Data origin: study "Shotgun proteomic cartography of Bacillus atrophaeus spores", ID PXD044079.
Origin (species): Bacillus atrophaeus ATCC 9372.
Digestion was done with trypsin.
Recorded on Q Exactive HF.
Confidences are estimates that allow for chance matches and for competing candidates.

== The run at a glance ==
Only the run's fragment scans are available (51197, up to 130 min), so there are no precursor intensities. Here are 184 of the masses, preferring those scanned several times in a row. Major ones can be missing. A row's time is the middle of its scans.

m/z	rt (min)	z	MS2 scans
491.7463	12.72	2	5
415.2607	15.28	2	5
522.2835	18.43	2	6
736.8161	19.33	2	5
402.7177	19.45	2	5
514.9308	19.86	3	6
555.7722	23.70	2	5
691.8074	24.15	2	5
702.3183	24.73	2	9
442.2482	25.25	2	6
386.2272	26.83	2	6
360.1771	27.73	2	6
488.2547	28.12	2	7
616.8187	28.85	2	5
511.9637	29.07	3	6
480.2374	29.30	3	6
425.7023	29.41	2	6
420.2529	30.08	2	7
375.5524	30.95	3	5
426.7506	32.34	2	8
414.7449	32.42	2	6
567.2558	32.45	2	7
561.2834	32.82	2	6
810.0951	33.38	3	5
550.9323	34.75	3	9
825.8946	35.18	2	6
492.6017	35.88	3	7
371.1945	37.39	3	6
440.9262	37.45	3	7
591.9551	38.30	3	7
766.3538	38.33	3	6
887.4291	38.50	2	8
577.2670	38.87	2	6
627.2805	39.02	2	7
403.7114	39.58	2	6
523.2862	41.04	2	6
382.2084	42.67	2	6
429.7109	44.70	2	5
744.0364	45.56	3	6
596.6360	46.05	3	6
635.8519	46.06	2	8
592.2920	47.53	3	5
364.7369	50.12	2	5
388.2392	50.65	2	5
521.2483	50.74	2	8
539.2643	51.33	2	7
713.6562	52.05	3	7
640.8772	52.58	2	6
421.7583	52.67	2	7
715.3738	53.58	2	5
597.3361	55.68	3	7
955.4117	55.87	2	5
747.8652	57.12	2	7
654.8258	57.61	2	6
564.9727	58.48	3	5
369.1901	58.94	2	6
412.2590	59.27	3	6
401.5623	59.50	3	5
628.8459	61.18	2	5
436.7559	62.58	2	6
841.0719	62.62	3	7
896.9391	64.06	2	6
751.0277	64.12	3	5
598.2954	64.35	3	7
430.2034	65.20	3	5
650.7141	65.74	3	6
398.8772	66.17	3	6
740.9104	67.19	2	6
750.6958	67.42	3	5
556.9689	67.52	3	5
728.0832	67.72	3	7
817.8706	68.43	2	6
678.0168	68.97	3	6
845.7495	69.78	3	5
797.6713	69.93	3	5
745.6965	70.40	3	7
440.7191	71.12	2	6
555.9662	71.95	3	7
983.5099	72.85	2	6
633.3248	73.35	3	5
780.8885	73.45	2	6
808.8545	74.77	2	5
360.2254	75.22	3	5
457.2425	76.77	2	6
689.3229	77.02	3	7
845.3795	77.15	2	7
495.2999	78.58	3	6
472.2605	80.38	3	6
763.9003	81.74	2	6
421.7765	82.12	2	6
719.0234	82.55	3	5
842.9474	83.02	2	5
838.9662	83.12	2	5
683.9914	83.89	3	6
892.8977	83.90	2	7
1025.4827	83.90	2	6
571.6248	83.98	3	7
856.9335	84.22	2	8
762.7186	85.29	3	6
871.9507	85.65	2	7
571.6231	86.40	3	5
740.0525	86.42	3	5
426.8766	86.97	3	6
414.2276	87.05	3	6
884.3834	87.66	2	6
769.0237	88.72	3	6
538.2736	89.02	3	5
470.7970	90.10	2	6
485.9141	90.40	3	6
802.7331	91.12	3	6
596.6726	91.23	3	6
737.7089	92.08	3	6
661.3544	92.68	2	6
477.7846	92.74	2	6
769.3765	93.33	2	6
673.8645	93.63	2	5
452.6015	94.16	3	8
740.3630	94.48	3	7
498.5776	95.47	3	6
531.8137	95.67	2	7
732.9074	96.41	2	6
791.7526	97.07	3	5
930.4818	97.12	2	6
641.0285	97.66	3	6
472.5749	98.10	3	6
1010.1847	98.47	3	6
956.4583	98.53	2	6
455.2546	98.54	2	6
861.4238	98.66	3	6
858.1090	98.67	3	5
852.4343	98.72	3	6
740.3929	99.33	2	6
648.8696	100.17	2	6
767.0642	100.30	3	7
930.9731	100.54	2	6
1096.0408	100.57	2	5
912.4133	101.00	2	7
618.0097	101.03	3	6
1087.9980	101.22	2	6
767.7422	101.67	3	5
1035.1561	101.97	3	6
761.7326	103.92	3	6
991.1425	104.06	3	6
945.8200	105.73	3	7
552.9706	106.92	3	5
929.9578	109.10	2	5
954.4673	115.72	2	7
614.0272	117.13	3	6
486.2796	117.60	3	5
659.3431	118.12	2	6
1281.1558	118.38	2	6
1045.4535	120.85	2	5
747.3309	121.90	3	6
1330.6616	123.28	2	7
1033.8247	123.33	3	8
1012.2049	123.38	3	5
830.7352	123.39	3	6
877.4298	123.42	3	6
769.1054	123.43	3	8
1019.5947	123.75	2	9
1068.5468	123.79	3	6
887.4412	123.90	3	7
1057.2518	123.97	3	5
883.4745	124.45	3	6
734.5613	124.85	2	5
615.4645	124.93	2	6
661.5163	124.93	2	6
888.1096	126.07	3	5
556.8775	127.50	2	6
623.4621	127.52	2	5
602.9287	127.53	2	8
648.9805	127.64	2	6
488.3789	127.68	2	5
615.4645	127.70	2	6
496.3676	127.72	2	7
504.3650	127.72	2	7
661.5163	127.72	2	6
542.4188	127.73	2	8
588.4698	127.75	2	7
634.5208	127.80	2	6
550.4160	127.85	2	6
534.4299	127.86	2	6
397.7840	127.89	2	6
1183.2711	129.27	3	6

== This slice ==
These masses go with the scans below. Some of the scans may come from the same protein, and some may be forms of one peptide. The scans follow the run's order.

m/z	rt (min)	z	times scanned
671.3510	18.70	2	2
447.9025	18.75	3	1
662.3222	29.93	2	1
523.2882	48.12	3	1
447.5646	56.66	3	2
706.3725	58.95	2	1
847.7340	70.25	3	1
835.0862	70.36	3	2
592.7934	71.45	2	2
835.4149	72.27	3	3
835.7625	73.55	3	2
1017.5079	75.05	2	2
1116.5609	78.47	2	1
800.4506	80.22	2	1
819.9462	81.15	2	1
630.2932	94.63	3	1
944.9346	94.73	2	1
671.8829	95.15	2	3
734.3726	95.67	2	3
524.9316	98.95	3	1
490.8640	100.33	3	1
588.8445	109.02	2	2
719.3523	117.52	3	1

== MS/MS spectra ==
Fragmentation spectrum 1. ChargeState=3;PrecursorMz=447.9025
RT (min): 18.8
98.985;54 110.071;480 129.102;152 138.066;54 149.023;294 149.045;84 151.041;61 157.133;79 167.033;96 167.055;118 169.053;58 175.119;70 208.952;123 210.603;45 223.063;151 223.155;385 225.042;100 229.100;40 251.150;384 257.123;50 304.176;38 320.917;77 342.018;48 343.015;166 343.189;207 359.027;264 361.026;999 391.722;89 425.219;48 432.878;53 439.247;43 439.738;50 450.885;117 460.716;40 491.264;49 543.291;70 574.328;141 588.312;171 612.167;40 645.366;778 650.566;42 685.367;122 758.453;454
Sequences that fit:
1. ASKGQANPPMVNK, probable, 90%
Assigned peaks:
mz,ion
129.102,y1-H2O
343.189,y6 2+
491.264,y4
543.291,b6
588.312,y5
685.367,y6

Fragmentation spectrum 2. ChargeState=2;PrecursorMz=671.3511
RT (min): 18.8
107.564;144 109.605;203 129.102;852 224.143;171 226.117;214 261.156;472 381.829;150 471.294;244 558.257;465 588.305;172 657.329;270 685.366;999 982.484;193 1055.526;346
Sequences that fit:
1. ASKGQANPPMVNK, probable, 90%
Assigned peaks:
mz,ion
129.102,y1-H2O
261.156,y2
657.329,b7
685.366,y6
982.484,b10
1055.526,y10

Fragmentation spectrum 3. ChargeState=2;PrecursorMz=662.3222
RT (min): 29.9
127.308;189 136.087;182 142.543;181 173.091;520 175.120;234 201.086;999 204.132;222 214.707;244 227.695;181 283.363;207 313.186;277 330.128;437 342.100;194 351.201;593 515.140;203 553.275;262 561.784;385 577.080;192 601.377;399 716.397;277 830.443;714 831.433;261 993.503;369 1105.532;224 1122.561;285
Sequences that fit: not identified

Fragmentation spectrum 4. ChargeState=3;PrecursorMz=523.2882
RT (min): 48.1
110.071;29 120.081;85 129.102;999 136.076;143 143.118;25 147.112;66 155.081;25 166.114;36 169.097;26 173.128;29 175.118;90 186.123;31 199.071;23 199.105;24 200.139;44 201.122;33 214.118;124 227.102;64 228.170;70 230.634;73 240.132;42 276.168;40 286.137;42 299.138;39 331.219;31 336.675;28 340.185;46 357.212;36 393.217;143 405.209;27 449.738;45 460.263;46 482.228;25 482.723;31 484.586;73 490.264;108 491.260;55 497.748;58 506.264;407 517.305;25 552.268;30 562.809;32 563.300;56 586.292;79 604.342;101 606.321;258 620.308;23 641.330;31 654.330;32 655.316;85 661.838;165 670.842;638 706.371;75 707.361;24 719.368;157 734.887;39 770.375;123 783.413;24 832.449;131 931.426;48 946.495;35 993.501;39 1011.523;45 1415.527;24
Sequences that fit:
1. VKESIPELPDERR, secure, 99%
Assigned peaks:
mz,ion
166.114,y2 2+
173.128,int SI-CO
175.118,y1
199.105,int PE-CO
201.122,int SI
227.102,int PE
228.170,b2
230.634,y3 2+
331.219,y2
336.675,y5 2+
340.185,b3-NH3
357.212,b3
393.217,y6 2+
460.263,y3
490.264,y12 3+
497.748,y8-NH3 2+
506.264,y8 2+
552.268,int PELPD
562.809,y9 2+
606.321,y10 2+
654.330,y5-H2O
655.316,y5-NH3
661.838,y11-H2O 2+
670.842,y11 2+
734.887,y12 2+
993.501,y8-H2O
1011.523,y8

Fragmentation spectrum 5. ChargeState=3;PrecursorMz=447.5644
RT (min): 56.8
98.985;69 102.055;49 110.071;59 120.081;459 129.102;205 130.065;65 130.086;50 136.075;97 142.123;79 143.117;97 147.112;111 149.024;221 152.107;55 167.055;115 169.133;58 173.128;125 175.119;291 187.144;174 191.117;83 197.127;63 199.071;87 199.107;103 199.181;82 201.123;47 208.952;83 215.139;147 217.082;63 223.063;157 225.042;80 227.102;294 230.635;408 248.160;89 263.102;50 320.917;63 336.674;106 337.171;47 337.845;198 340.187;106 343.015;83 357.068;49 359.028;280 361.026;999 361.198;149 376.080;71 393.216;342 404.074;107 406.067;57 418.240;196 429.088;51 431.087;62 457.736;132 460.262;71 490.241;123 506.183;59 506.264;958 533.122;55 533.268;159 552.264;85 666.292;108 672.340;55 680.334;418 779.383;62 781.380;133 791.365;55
Relative to scan 4, this peptide measures about 227.17 Da lighter. The peaks in common include scan 4's y1, y3, y3 2+, y5 2+, y6 2+ and y8 2+.
Sequences that fit:
1. ESIPELPDERR, secure, 99%
Assigned peaks:
mz,ion
102.055,a1
175.119,y1
199.071,b2-H2O
217.082,b2
230.635,y3 2+
336.674,y5 2+
337.845,y8 3+
340.187,int IPE
393.216,y6 2+
457.736,y7 2+
460.262,y3
506.264,y8 2+
552.264,int PELPD
672.340,y5

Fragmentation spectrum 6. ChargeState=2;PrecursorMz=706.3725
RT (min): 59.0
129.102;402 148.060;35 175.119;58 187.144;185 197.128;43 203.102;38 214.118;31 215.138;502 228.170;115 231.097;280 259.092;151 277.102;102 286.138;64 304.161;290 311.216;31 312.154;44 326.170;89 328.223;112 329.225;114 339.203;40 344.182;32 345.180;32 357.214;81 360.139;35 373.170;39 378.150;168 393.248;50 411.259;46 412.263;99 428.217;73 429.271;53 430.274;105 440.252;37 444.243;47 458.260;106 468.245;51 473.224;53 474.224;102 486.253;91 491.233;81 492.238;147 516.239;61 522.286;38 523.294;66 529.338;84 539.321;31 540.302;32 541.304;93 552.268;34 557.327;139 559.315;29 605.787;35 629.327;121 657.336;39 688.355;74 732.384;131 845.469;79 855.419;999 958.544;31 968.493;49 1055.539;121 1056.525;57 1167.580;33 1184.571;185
Relative to scan 4, this peptide measures about 156.11 Da lighter. Recurring here: scan 4's b2, b3 and y1. Moved by the same mass, divided by the ion's charge: scan 4's y8 to 855.419 (y7 here), y8 2+ to 428.217 (y7 2+ here).
Sequences that fit:
1. VKESIPELPDER, secure, 98%
Assigned peaks:
mz,ion
175.119,y1
228.170,b2
304.161,y2
326.170,int LPD
339.203,b3-H2O
357.214,b3
428.217,y7 2+
444.243,b4
458.260,int KESI
516.239,y4
539.321,b5-H2O
540.302,b5-NH3
552.268,int PELPD
557.327,b5
629.327,y5
855.419,y7
968.493,y8
1055.539,y9
1184.571,y10

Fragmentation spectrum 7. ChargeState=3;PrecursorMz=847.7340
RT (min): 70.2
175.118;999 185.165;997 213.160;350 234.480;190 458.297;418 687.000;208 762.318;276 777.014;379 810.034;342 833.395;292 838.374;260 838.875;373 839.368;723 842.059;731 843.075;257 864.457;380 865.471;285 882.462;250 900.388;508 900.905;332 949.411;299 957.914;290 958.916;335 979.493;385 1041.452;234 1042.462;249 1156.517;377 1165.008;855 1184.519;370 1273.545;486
Sequences that fit:
1. LVTEALDNNPQSIEDFKNGKDR + a calcium ion in place of two protons (+37.947 Da) (site open), uncertain, 40%
2. another sequence or form, uncertain, 60%
Assigned peaks:
mz,ion
175.118,y1
185.165,a2
213.160,b2
777.014,y20 3+
810.034,y21 3+
842.059,precursor-NH3 3+
864.457,y7
900.388,y15 2+
949.411,y16-NH3 2+
957.914,y16 2+
979.493,y8
1041.452,y18-NH3 2+
1156.517,y20-NH3 2+
1165.008,y20 2+

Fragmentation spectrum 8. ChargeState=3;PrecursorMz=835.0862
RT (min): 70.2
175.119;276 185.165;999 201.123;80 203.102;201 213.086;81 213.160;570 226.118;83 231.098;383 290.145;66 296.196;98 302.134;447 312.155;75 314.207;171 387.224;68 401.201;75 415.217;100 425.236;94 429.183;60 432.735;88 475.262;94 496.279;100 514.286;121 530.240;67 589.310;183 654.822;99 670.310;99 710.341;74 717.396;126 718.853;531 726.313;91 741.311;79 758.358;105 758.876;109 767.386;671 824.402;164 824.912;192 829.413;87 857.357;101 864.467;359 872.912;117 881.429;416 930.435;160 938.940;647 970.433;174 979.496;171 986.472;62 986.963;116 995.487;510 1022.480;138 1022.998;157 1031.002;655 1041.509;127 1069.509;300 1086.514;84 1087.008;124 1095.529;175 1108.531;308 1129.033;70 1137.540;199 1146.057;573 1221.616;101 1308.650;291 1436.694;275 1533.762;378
Sequences that fit:
1. LVTEALDNNPQSIEDFKNGKDR, secure, 99%
Assigned peaks:
mz,ion
175.119,y1
185.165,a2
201.123,int VT
203.102,int TE-CO
213.086,int TE-H2O
213.160,b2
226.118,int PQ
231.098,int TE
290.145,y2
296.196,b3-H2O
302.134,int TEA
314.207,b3
401.201,int VTEA
415.217,int TEAL
425.236,b4-H2O
432.735,y7 2+
475.262,y4
496.279,b5-H2O
514.286,b5
589.310,y5
654.822,y11 2+
710.341,y12-NH3 2+
717.396,y6
718.853,y12 2+
758.876,y13-NH3 2+
767.386,y13 2+
824.402,y14 2+
829.413,precursor-NH3 3+
864.467,y7
872.912,y15-NH3 2+
881.429,y15 2+
930.435,y16-NH3 2+
938.940,y16 2+
979.496,y8
986.472,y17-H2O 2+
986.963,y17-NH3 2+
995.487,y17 2+
1022.480,y18-NH3 2+
1031.002,y18 2+
1086.514,y19-H2O 2+
1087.008,y19-NH3 2+
1095.529,y19 2+
1108.531,y9
1137.540,y20-NH3 2+
1146.057,y20 2+
1221.616,y10
1308.650,y11
1436.694,y12
1533.762,y13
Likely also present: DRQNPDMLVPPETDHGTVENLK [z=3] - b6 726.313, b7 857.357, b8 970.433, b9 1069.509

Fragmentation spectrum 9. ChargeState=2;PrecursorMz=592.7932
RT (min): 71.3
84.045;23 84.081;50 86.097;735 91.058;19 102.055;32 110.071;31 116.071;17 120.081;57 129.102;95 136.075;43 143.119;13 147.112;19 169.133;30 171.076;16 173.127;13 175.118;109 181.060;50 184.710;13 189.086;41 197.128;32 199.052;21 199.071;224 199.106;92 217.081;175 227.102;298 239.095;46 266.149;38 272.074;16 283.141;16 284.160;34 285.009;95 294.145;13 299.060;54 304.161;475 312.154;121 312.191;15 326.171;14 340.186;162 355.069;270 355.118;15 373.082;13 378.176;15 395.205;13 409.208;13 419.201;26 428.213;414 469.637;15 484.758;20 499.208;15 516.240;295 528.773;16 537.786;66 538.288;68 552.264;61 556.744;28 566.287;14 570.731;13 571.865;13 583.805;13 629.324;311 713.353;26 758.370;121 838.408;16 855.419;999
Relative to scan 5, this peptide measures about 156.10 Da lighter. Shared peaks include that scan's b2 and y1. Moved by the same mass, divided by the ion's charge: that scan's y3 to 304.161 (y2 here), y5 to 516.240 (y4 here), y8 2+ to 428.213 (y7 2+ here).
Sequences that fit:
1. ESIPELPDER, secure, 99%
Assigned peaks:
mz,ion
84.045,Imm-E-H2O
86.097,Imm-L/I
102.055,a1
175.118,y1
189.086,a2
199.071,b2-H2O
199.106,int PE-CO
217.081,b2
227.102,int PE
304.161,y2
312.154,b3-H2O
326.171,int LPD
340.186,int IPE
409.208,b4-H2O
428.213,y7 2+
484.758,y8 2+
516.240,y4
552.264,int PELPD
629.324,y5
758.370,y6
855.419,y7

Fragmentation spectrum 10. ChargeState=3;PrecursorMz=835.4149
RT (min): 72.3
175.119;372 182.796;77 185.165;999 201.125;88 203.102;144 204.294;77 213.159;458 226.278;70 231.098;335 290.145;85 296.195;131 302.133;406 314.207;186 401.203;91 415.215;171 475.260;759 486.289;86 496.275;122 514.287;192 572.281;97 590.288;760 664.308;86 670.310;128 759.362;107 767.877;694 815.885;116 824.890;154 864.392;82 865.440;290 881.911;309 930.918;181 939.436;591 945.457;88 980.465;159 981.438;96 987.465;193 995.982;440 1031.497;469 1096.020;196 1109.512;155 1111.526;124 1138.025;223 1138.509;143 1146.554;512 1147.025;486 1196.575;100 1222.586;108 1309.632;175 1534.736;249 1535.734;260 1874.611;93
Compared with scan 8, this peptide measures about 0.99 Da heavier. The peaks in common include that scan's b2, b3, b5, y1, y2 and y4. Shifted by that mass: that scan's y5 to 590.288, y7 to 865.440, y8 to 980.465, y9 to 1109.512, y10 to 1222.586.
Sequences that fit:
1. LVTEALDNNPQSIEDFKN(+0.98)GKDR, secure, 99%
Assigned peaks:
mz,ion
175.119,y1
185.165,a2
201.125,int VT
203.102,int TE-CO
213.159,b2
231.098,int TE
290.145,y2
296.195,b3-H2O
302.133,int TEA
314.207,b3
401.203,int VTEA
415.215,int TEAL
475.260,y4
486.289,a5
496.275,b5-H2O
514.287,b5
572.281,y5-H2O
590.288,y5
759.362,y13-NH3 2+
767.877,y13 2+
815.885,y14-H2O 2+
824.890,y14 2+
865.440,y7
881.911,y15 2+
930.918,y16-NH3 2+
939.436,y16 2+
980.465,y8
987.465,y17-NH3 2+
995.982,y17 2+
1031.497,y18 2+
1096.020,y19 2+
1109.512,y9
1138.025,y20-NH3 2+
1146.554,y20 2+
1222.586,y10
1309.632,y11
1534.736,y13
1535.734,y13 isotope

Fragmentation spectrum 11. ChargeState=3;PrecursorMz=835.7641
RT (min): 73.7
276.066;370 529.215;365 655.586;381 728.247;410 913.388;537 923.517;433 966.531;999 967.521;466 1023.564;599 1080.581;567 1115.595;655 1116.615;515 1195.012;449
Sequences that fit:
1. C(+57.02)DANISLRPIGQEQFGTKTELK, uncertain, 60%
2. another sequence or form, uncertain, 40%
Assigned peaks:
mz,ion
276.066,b2
923.517,y8
966.531,y17 2+
1115.595,y20 2+

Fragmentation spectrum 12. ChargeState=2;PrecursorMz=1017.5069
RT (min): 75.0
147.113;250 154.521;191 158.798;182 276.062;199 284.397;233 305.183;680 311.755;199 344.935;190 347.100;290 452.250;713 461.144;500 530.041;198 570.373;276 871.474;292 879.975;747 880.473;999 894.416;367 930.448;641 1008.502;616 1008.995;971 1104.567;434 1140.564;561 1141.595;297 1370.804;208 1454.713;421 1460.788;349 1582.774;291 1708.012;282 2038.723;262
Sequences that fit:
1. C(+57.02)DANISLRPIGQEQFGTK, secure, 99%
Assigned peaks:
mz,ion
147.113,y1
276.062,b2
305.183,y3
347.100,b3
452.250,y4
461.144,b4
871.474,y16-NH3 2+
879.975,y16 2+
880.473,y16 2+ isotope
894.416,y8
930.448,b8
1008.502,precursor-H2O 2+
1008.995,precursor-NH3 2+
1104.567,y10
1140.564,b10
1454.713,b13
1460.788,y13
1582.774,b14

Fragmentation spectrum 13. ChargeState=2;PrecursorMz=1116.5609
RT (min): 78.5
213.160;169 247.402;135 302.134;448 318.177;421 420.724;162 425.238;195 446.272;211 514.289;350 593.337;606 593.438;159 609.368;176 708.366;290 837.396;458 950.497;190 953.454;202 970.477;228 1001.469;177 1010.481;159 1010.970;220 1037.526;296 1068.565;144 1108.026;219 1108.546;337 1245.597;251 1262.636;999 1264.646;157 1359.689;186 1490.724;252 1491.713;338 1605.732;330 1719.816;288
Relative to scan 8, the neutral mass is about 271.13 Da lighter. Shared peaks include scan 8's b2 and b5. Moved by the same mass: that scan's y5 to 318.177 (y3 here), y6 to 446.272 (y4 here), y7 to 593.337 (y5 here), y8 to 708.366 (y6 here), y9 to 837.396 (y7 here).
Sequences that fit:
1. LVTEALDNNPQSIEDFKNGK, secure, 99%
Assigned peaks:
mz,ion
213.160,b2
302.134,int TEA
318.177,y3
425.238,b4-H2O
446.272,y4
514.289,b5
593.337,y5
609.368,b6-H2O
708.366,y6
837.396,y7
950.497,y8
953.454,b9-NH3
970.477,b9
1001.469,y18-H2O 2+
1010.481,y18 2+
1037.526,y9
1245.597,y11-NH3
1262.636,y11
1490.724,y13
1605.732,y14

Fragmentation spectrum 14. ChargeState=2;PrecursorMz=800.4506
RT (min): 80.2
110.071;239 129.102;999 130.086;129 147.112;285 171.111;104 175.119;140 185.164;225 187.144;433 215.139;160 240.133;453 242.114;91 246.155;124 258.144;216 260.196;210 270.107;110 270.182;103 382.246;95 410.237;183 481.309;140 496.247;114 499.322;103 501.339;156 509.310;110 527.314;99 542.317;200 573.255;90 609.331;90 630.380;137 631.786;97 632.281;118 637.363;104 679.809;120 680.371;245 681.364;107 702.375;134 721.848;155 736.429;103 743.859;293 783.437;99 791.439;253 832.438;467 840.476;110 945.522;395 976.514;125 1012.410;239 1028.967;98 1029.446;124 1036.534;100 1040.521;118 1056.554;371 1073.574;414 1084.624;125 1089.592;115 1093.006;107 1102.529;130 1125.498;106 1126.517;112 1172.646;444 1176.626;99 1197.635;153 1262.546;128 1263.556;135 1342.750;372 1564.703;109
Sequences that fit:
1. EKGLVQISDEGALLK, secure, 99%
Assigned peaks:
mz,ion
129.102,y1-H2O
130.086,y1-NH3
147.112,y1
240.133,b2-H2O
258.144,b2
260.196,y2
270.182,int GLV
410.237,b4-H2O
499.322,a5
501.339,y5
509.310,b5-H2O
527.314,b5
630.380,y6
637.363,b6-H2O
791.439,precursor-H2O 2+
832.438,y8
945.522,y9
1056.554,y10-NH3
1073.574,y10
1172.646,y11
1342.750,y13

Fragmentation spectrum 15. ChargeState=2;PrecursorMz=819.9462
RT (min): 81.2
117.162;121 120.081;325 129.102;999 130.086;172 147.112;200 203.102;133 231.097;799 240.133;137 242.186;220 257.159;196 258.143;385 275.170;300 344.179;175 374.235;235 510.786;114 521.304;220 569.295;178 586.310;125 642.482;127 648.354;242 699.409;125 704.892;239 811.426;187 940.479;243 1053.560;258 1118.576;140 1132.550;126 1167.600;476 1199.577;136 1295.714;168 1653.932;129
Sequences that fit:
1. TELKNLNSFAFVQK, secure, 99%
Assigned peaks:
mz,ion
120.081,Imm-F
129.102,y1-H2O
130.086,y1-NH3
147.112,y1
203.102,a2
231.097,b2
242.186,int LK
257.159,y2-H2O
258.143,y2-NH3
275.170,y2
344.179,b3
374.235,y3
521.304,y4
569.295,b5-NH3
586.310,b5
648.354,y11 2+
699.409,b6
704.892,y12 2+
811.426,precursor-NH3 2+
940.479,y8
1053.560,y9
1118.576,b10
1167.600,y10
1295.714,y11

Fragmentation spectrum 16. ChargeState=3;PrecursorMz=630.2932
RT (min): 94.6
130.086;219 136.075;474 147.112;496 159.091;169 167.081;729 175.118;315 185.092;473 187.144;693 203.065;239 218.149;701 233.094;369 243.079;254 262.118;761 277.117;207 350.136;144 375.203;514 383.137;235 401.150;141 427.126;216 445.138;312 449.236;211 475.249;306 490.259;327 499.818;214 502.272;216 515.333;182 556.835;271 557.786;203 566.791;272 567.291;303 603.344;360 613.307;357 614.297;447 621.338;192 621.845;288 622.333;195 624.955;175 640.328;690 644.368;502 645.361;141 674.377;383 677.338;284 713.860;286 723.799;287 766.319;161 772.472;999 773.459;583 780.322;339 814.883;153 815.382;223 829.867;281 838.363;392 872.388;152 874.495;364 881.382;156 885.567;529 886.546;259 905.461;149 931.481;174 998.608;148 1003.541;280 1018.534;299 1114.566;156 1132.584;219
Sequences that fit:
1. EMSDFFEETVAKGAEAK, secure, 99%
Assigned peaks:
mz,ion
130.086,y1-NH3
147.112,y1
218.149,y2
233.094,a2
243.079,b2-H2O
350.136,int SDF
445.138,b4-H2O
475.249,y5
502.272,y10 2+
557.786,y11-H2O 2+
566.791,y11 2+
567.291,y11 2+ isotope
603.344,y6
640.328,y12 2+
674.377,y7
713.860,y13 2+
814.883,y15 2+
815.382,y15 2+ isotope
874.495,y9
1003.541,y10
1114.566,y11-H2O
1132.584,y11

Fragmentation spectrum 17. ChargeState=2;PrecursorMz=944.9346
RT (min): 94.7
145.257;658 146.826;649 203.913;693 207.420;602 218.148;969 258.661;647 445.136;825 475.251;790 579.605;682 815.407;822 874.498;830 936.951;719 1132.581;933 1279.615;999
The same neutral mass as scan 16, at another charge and at about the same time. The peaks in common include that scan's y2, y5, y9 and y11.
Sequences that fit:
1. EMSDFFEETVAKGAEAK, probable, 90%
Assigned peaks:
mz,ion
218.148,y2
445.136,b4-H2O
475.251,y5
874.498,y9
1132.581,y11

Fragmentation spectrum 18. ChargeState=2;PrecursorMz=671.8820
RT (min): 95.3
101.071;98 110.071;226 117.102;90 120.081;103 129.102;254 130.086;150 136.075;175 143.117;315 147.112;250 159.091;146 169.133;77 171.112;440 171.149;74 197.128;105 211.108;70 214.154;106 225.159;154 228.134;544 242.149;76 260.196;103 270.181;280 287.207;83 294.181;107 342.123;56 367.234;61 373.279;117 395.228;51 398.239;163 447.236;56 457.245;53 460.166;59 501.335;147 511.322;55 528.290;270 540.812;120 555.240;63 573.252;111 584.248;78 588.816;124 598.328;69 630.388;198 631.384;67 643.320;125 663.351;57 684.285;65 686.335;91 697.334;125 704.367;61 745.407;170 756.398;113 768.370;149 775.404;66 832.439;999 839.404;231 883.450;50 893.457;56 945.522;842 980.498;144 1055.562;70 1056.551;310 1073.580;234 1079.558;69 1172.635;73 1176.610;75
Against scan 14, the neutral mass is about 257.14 Da lighter. Recurring here: scan 14's y1, y2, y5, y8, y9 and y10. Shifted by that mass: scan 14's b5 to 270.181 (b3 here).
Sequences that fit:
1. GLVQISDEGALLK, secure, 99%
Assigned peaks:
mz,ion
101.071,Imm-Q
129.102,y1-H2O
130.086,y1-NH3
143.117,a2
147.112,y1
171.112,b2
214.154,int QI-CO
228.134,int VQ
242.149,int QI
260.196,y2
270.181,b3
373.279,y3
398.239,b4
501.335,y5
511.322,b5
528.290,y10-H2O 2+
745.407,y7
832.439,y8
945.522,y9
1055.562,y10-H2O
1056.551,y10-NH3
1073.580,y10
Likely also present: M(+15.99)GHIELAAPVSHIWYFK [z=3] - y2 294.181, b3 342.123, y3 457.245, b5 584.248, y4 643.320, b6 697.334, b7 768.370, b8 839.404, y7 980.498, y8 1079.558, y9 1176.610

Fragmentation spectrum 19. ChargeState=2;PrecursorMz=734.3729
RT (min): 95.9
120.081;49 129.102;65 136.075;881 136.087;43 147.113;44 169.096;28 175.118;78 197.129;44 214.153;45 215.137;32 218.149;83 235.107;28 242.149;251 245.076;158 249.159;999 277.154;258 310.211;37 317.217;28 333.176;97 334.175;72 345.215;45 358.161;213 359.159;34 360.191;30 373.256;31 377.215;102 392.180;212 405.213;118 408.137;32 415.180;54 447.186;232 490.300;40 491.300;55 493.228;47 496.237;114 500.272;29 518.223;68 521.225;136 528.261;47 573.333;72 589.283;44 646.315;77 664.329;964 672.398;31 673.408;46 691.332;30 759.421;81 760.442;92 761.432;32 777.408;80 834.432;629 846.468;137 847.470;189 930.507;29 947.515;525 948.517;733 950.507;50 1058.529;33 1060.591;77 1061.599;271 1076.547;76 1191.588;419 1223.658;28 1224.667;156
Sequences that fit:
1. YIDELGLPAYDAK, secure, 99%
Assigned peaks:
mz,ion
129.102,y1-H2O
136.075,Imm-Y
147.113,y1
169.096,int PA
218.149,y2
235.107,int AY
245.076,int DE
249.159,a2
277.154,b2
333.176,y3
358.161,int IDE
392.180,b3
415.180,int DELG
447.186,int PAYD
493.228,a4
496.237,y4
518.223,int PAYDA
521.225,b4
646.315,y6-H2O
664.329,y6
691.332,b6
777.408,y7
834.432,y8
947.515,y9
1076.547,y10
1191.588,y11
Likely also present: AGIYITSSVAEVVR [z=2] - y1 175.118, b3 242.149, y3 373.256, b4 405.213, y5 573.333, y6 672.398, y8 846.468, y10 1060.591, y11 1223.658

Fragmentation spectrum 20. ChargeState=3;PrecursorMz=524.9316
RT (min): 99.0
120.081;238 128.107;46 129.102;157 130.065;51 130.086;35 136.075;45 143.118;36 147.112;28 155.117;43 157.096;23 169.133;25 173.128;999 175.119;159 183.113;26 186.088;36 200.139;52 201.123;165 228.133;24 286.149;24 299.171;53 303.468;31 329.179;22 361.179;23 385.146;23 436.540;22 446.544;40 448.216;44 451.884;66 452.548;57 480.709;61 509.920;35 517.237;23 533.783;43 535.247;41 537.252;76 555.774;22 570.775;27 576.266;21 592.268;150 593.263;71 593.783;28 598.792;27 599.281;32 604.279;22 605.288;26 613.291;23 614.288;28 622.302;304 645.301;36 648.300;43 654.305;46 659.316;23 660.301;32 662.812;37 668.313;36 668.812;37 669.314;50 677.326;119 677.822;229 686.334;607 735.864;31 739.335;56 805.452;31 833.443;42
Sequences that fit: not identified

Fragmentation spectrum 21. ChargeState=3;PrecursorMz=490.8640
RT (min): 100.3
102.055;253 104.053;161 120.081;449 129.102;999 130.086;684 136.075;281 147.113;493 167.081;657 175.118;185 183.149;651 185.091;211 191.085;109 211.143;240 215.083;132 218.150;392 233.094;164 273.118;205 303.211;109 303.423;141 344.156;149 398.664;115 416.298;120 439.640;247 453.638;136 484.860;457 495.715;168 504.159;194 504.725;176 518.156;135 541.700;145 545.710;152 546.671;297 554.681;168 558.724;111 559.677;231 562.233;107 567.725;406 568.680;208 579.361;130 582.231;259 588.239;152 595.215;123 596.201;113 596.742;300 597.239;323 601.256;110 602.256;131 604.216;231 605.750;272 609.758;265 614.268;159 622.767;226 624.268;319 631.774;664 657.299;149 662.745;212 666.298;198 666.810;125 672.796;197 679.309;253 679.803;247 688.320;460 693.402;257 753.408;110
Sequences that fit:
1. EMSDFFEETVAK with a calcium ion in place of two protons (+37.947 Da); the site is not settled, uncertain, 40%
2. another sequence or form, uncertain, 60%
Assigned peaks:
mz,ion
102.055,a1
104.053,Imm-M
120.081,Imm-F
129.102,y1-H2O
130.086,y1-NH3
147.113,y1
218.150,y2
233.094,a2
484.860,precursor-H2O 3+
495.715,y8-H2O 2+
504.725,y8 2+
562.233,y9 2+
596.742,y10-H2O 2+
597.239,y10-NH3 2+
605.750,y10 2+

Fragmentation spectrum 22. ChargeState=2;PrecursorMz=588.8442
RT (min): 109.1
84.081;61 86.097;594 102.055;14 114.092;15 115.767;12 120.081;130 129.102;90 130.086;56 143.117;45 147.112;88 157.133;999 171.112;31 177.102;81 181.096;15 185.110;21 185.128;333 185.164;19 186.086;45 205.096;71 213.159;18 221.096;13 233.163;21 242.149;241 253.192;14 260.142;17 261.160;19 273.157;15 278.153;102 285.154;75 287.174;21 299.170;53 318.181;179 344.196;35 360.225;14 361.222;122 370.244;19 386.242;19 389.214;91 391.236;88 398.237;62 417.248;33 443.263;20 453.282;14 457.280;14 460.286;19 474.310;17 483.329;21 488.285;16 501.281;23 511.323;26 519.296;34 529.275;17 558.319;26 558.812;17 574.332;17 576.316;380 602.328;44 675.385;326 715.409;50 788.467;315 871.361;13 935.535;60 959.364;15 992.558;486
Sequences that fit:
1. AIGFLVGQIMK, secure, 99%
Assigned peaks:
mz,ion
84.081,Imm-K-NH3
86.097,Imm-L/I
120.081,Imm-F
129.102,y1-H2O
130.086,y1-NH3
143.117,int IG-CO
147.112,y1
157.133,a2
171.112,int IG
177.102,int GF-CO
185.128,b2
185.164,int LV-CO
186.086,int GQ
205.096,int GF
213.159,int LV
233.163,int FL-CO
242.149,b3
260.142,y2-H2O
261.160,int FL
278.153,y2
285.154,int VGQ
299.170,int GQI
318.181,int IGF
360.225,int FLV
361.222,a4
389.214,b4
391.236,y3
398.237,int LVGQ
417.248,int GFLV
501.281,y4-H2O
519.296,y4
576.316,y5
675.385,y6
788.467,y7
935.535,y8
992.558,y9

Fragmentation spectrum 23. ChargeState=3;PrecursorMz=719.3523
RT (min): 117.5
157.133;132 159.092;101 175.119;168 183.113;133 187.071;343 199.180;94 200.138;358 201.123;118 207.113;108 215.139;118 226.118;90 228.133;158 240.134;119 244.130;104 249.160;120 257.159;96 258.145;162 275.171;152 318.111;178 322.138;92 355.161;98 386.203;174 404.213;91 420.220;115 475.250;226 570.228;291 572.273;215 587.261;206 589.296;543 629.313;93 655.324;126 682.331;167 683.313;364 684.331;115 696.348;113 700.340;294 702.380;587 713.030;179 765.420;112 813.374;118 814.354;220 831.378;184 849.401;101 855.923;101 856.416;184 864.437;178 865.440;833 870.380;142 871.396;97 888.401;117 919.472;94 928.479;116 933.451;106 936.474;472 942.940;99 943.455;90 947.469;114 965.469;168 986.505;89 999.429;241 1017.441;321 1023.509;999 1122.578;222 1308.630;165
Sequences that fit:
1. QASNWLM(+15.99)GEVSAYLNAEQK via the M+1 peak, probable, 90%
Assigned peaks:
mz,ion
159.092,Imm-W
187.071,int GE
200.138,int LN-CO
228.133,int LN
257.159,y2-H2O
258.145,y2-NH3
275.171,y2
322.138,int SAY
386.203,y3-H2O
404.213,y3
475.250,y4
570.228,b5-NH3
587.261,b5
589.296,y5
682.331,b6-H2O
683.313,b6-NH3
700.340,b6
702.380,y6
865.440,y7
936.474,y8
1023.509,y9
1122.578,y10
1308.630,y12

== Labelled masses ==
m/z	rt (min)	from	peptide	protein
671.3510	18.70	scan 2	ASKGQANPPMVNK	gatB
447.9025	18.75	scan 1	ASKGQANPPMVNK	gatB
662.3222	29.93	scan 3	no label	-
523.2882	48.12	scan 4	VKESIPELPDERR	gatB
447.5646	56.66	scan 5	ESIPELPDERR	gatB
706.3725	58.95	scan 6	VKESIPELPDER	gatB
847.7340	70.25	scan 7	LVTEALDNNPQSIEDFKNGKDR plus a calcium ion in place of two protons (+37.947 Da), site not determined (only a guess)	gatB, if the peptide is right
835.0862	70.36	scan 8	LVTEALDNNPQSIEDFKNGKDR	gatB
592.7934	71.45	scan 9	ESIPELPDER	gatB
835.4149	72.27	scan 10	LVTEALDNNPQSIEDFKN(+0.98)GKDR	gatB
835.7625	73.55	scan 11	C(+57.02)DANISLRPIGQEQFGTKTELK (uncertain)	gatB, if the peptide is right
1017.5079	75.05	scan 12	C(+57.02)DANISLRPIGQEQFGTK	gatB
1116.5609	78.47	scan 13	LVTEALDNNPQSIEDFKNGK	gatB
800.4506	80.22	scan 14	EKGLVQISDEGALLK	gatB
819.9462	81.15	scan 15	TELKNLNSFAFVQK	gatB
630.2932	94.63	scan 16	EMSDFFEETVAKGAEAK	gatB
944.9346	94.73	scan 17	EMSDFFEETVAKGAEAK	gatB
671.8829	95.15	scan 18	GLVQISDEGALLK	gatB
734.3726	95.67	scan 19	YIDELGLPAYDAK	gatB
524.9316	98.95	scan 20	no label	-
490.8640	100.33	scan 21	EMSDFFEETVAK with a calcium ion in place of two protons (+37.947 Da) (unlocalised) (only a guess)	gatB, if the peptide is right
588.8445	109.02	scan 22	AIGFLVGQIMK	gatB
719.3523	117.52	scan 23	QASNWLM(+15.99)GEVSAYLNAEQK via the M+1 peak	gatB

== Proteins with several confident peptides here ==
- Scans 1, 2, 4, 5, 6, 8, 9, 10, 12, 13, 14, 15, 16, 17, 18, 19, 22 and 23: 15 peptides of Aspartyl/glutamyl-tRNA(Asn/Gln) amidotransferase subunit B (gatB, A0ABM5LTF7). These scans cover residues 192-223, 289-301, 304-316, 323-358 and 407-467 of its 476 residues. Scans 7, 11 and 21 may belong here too.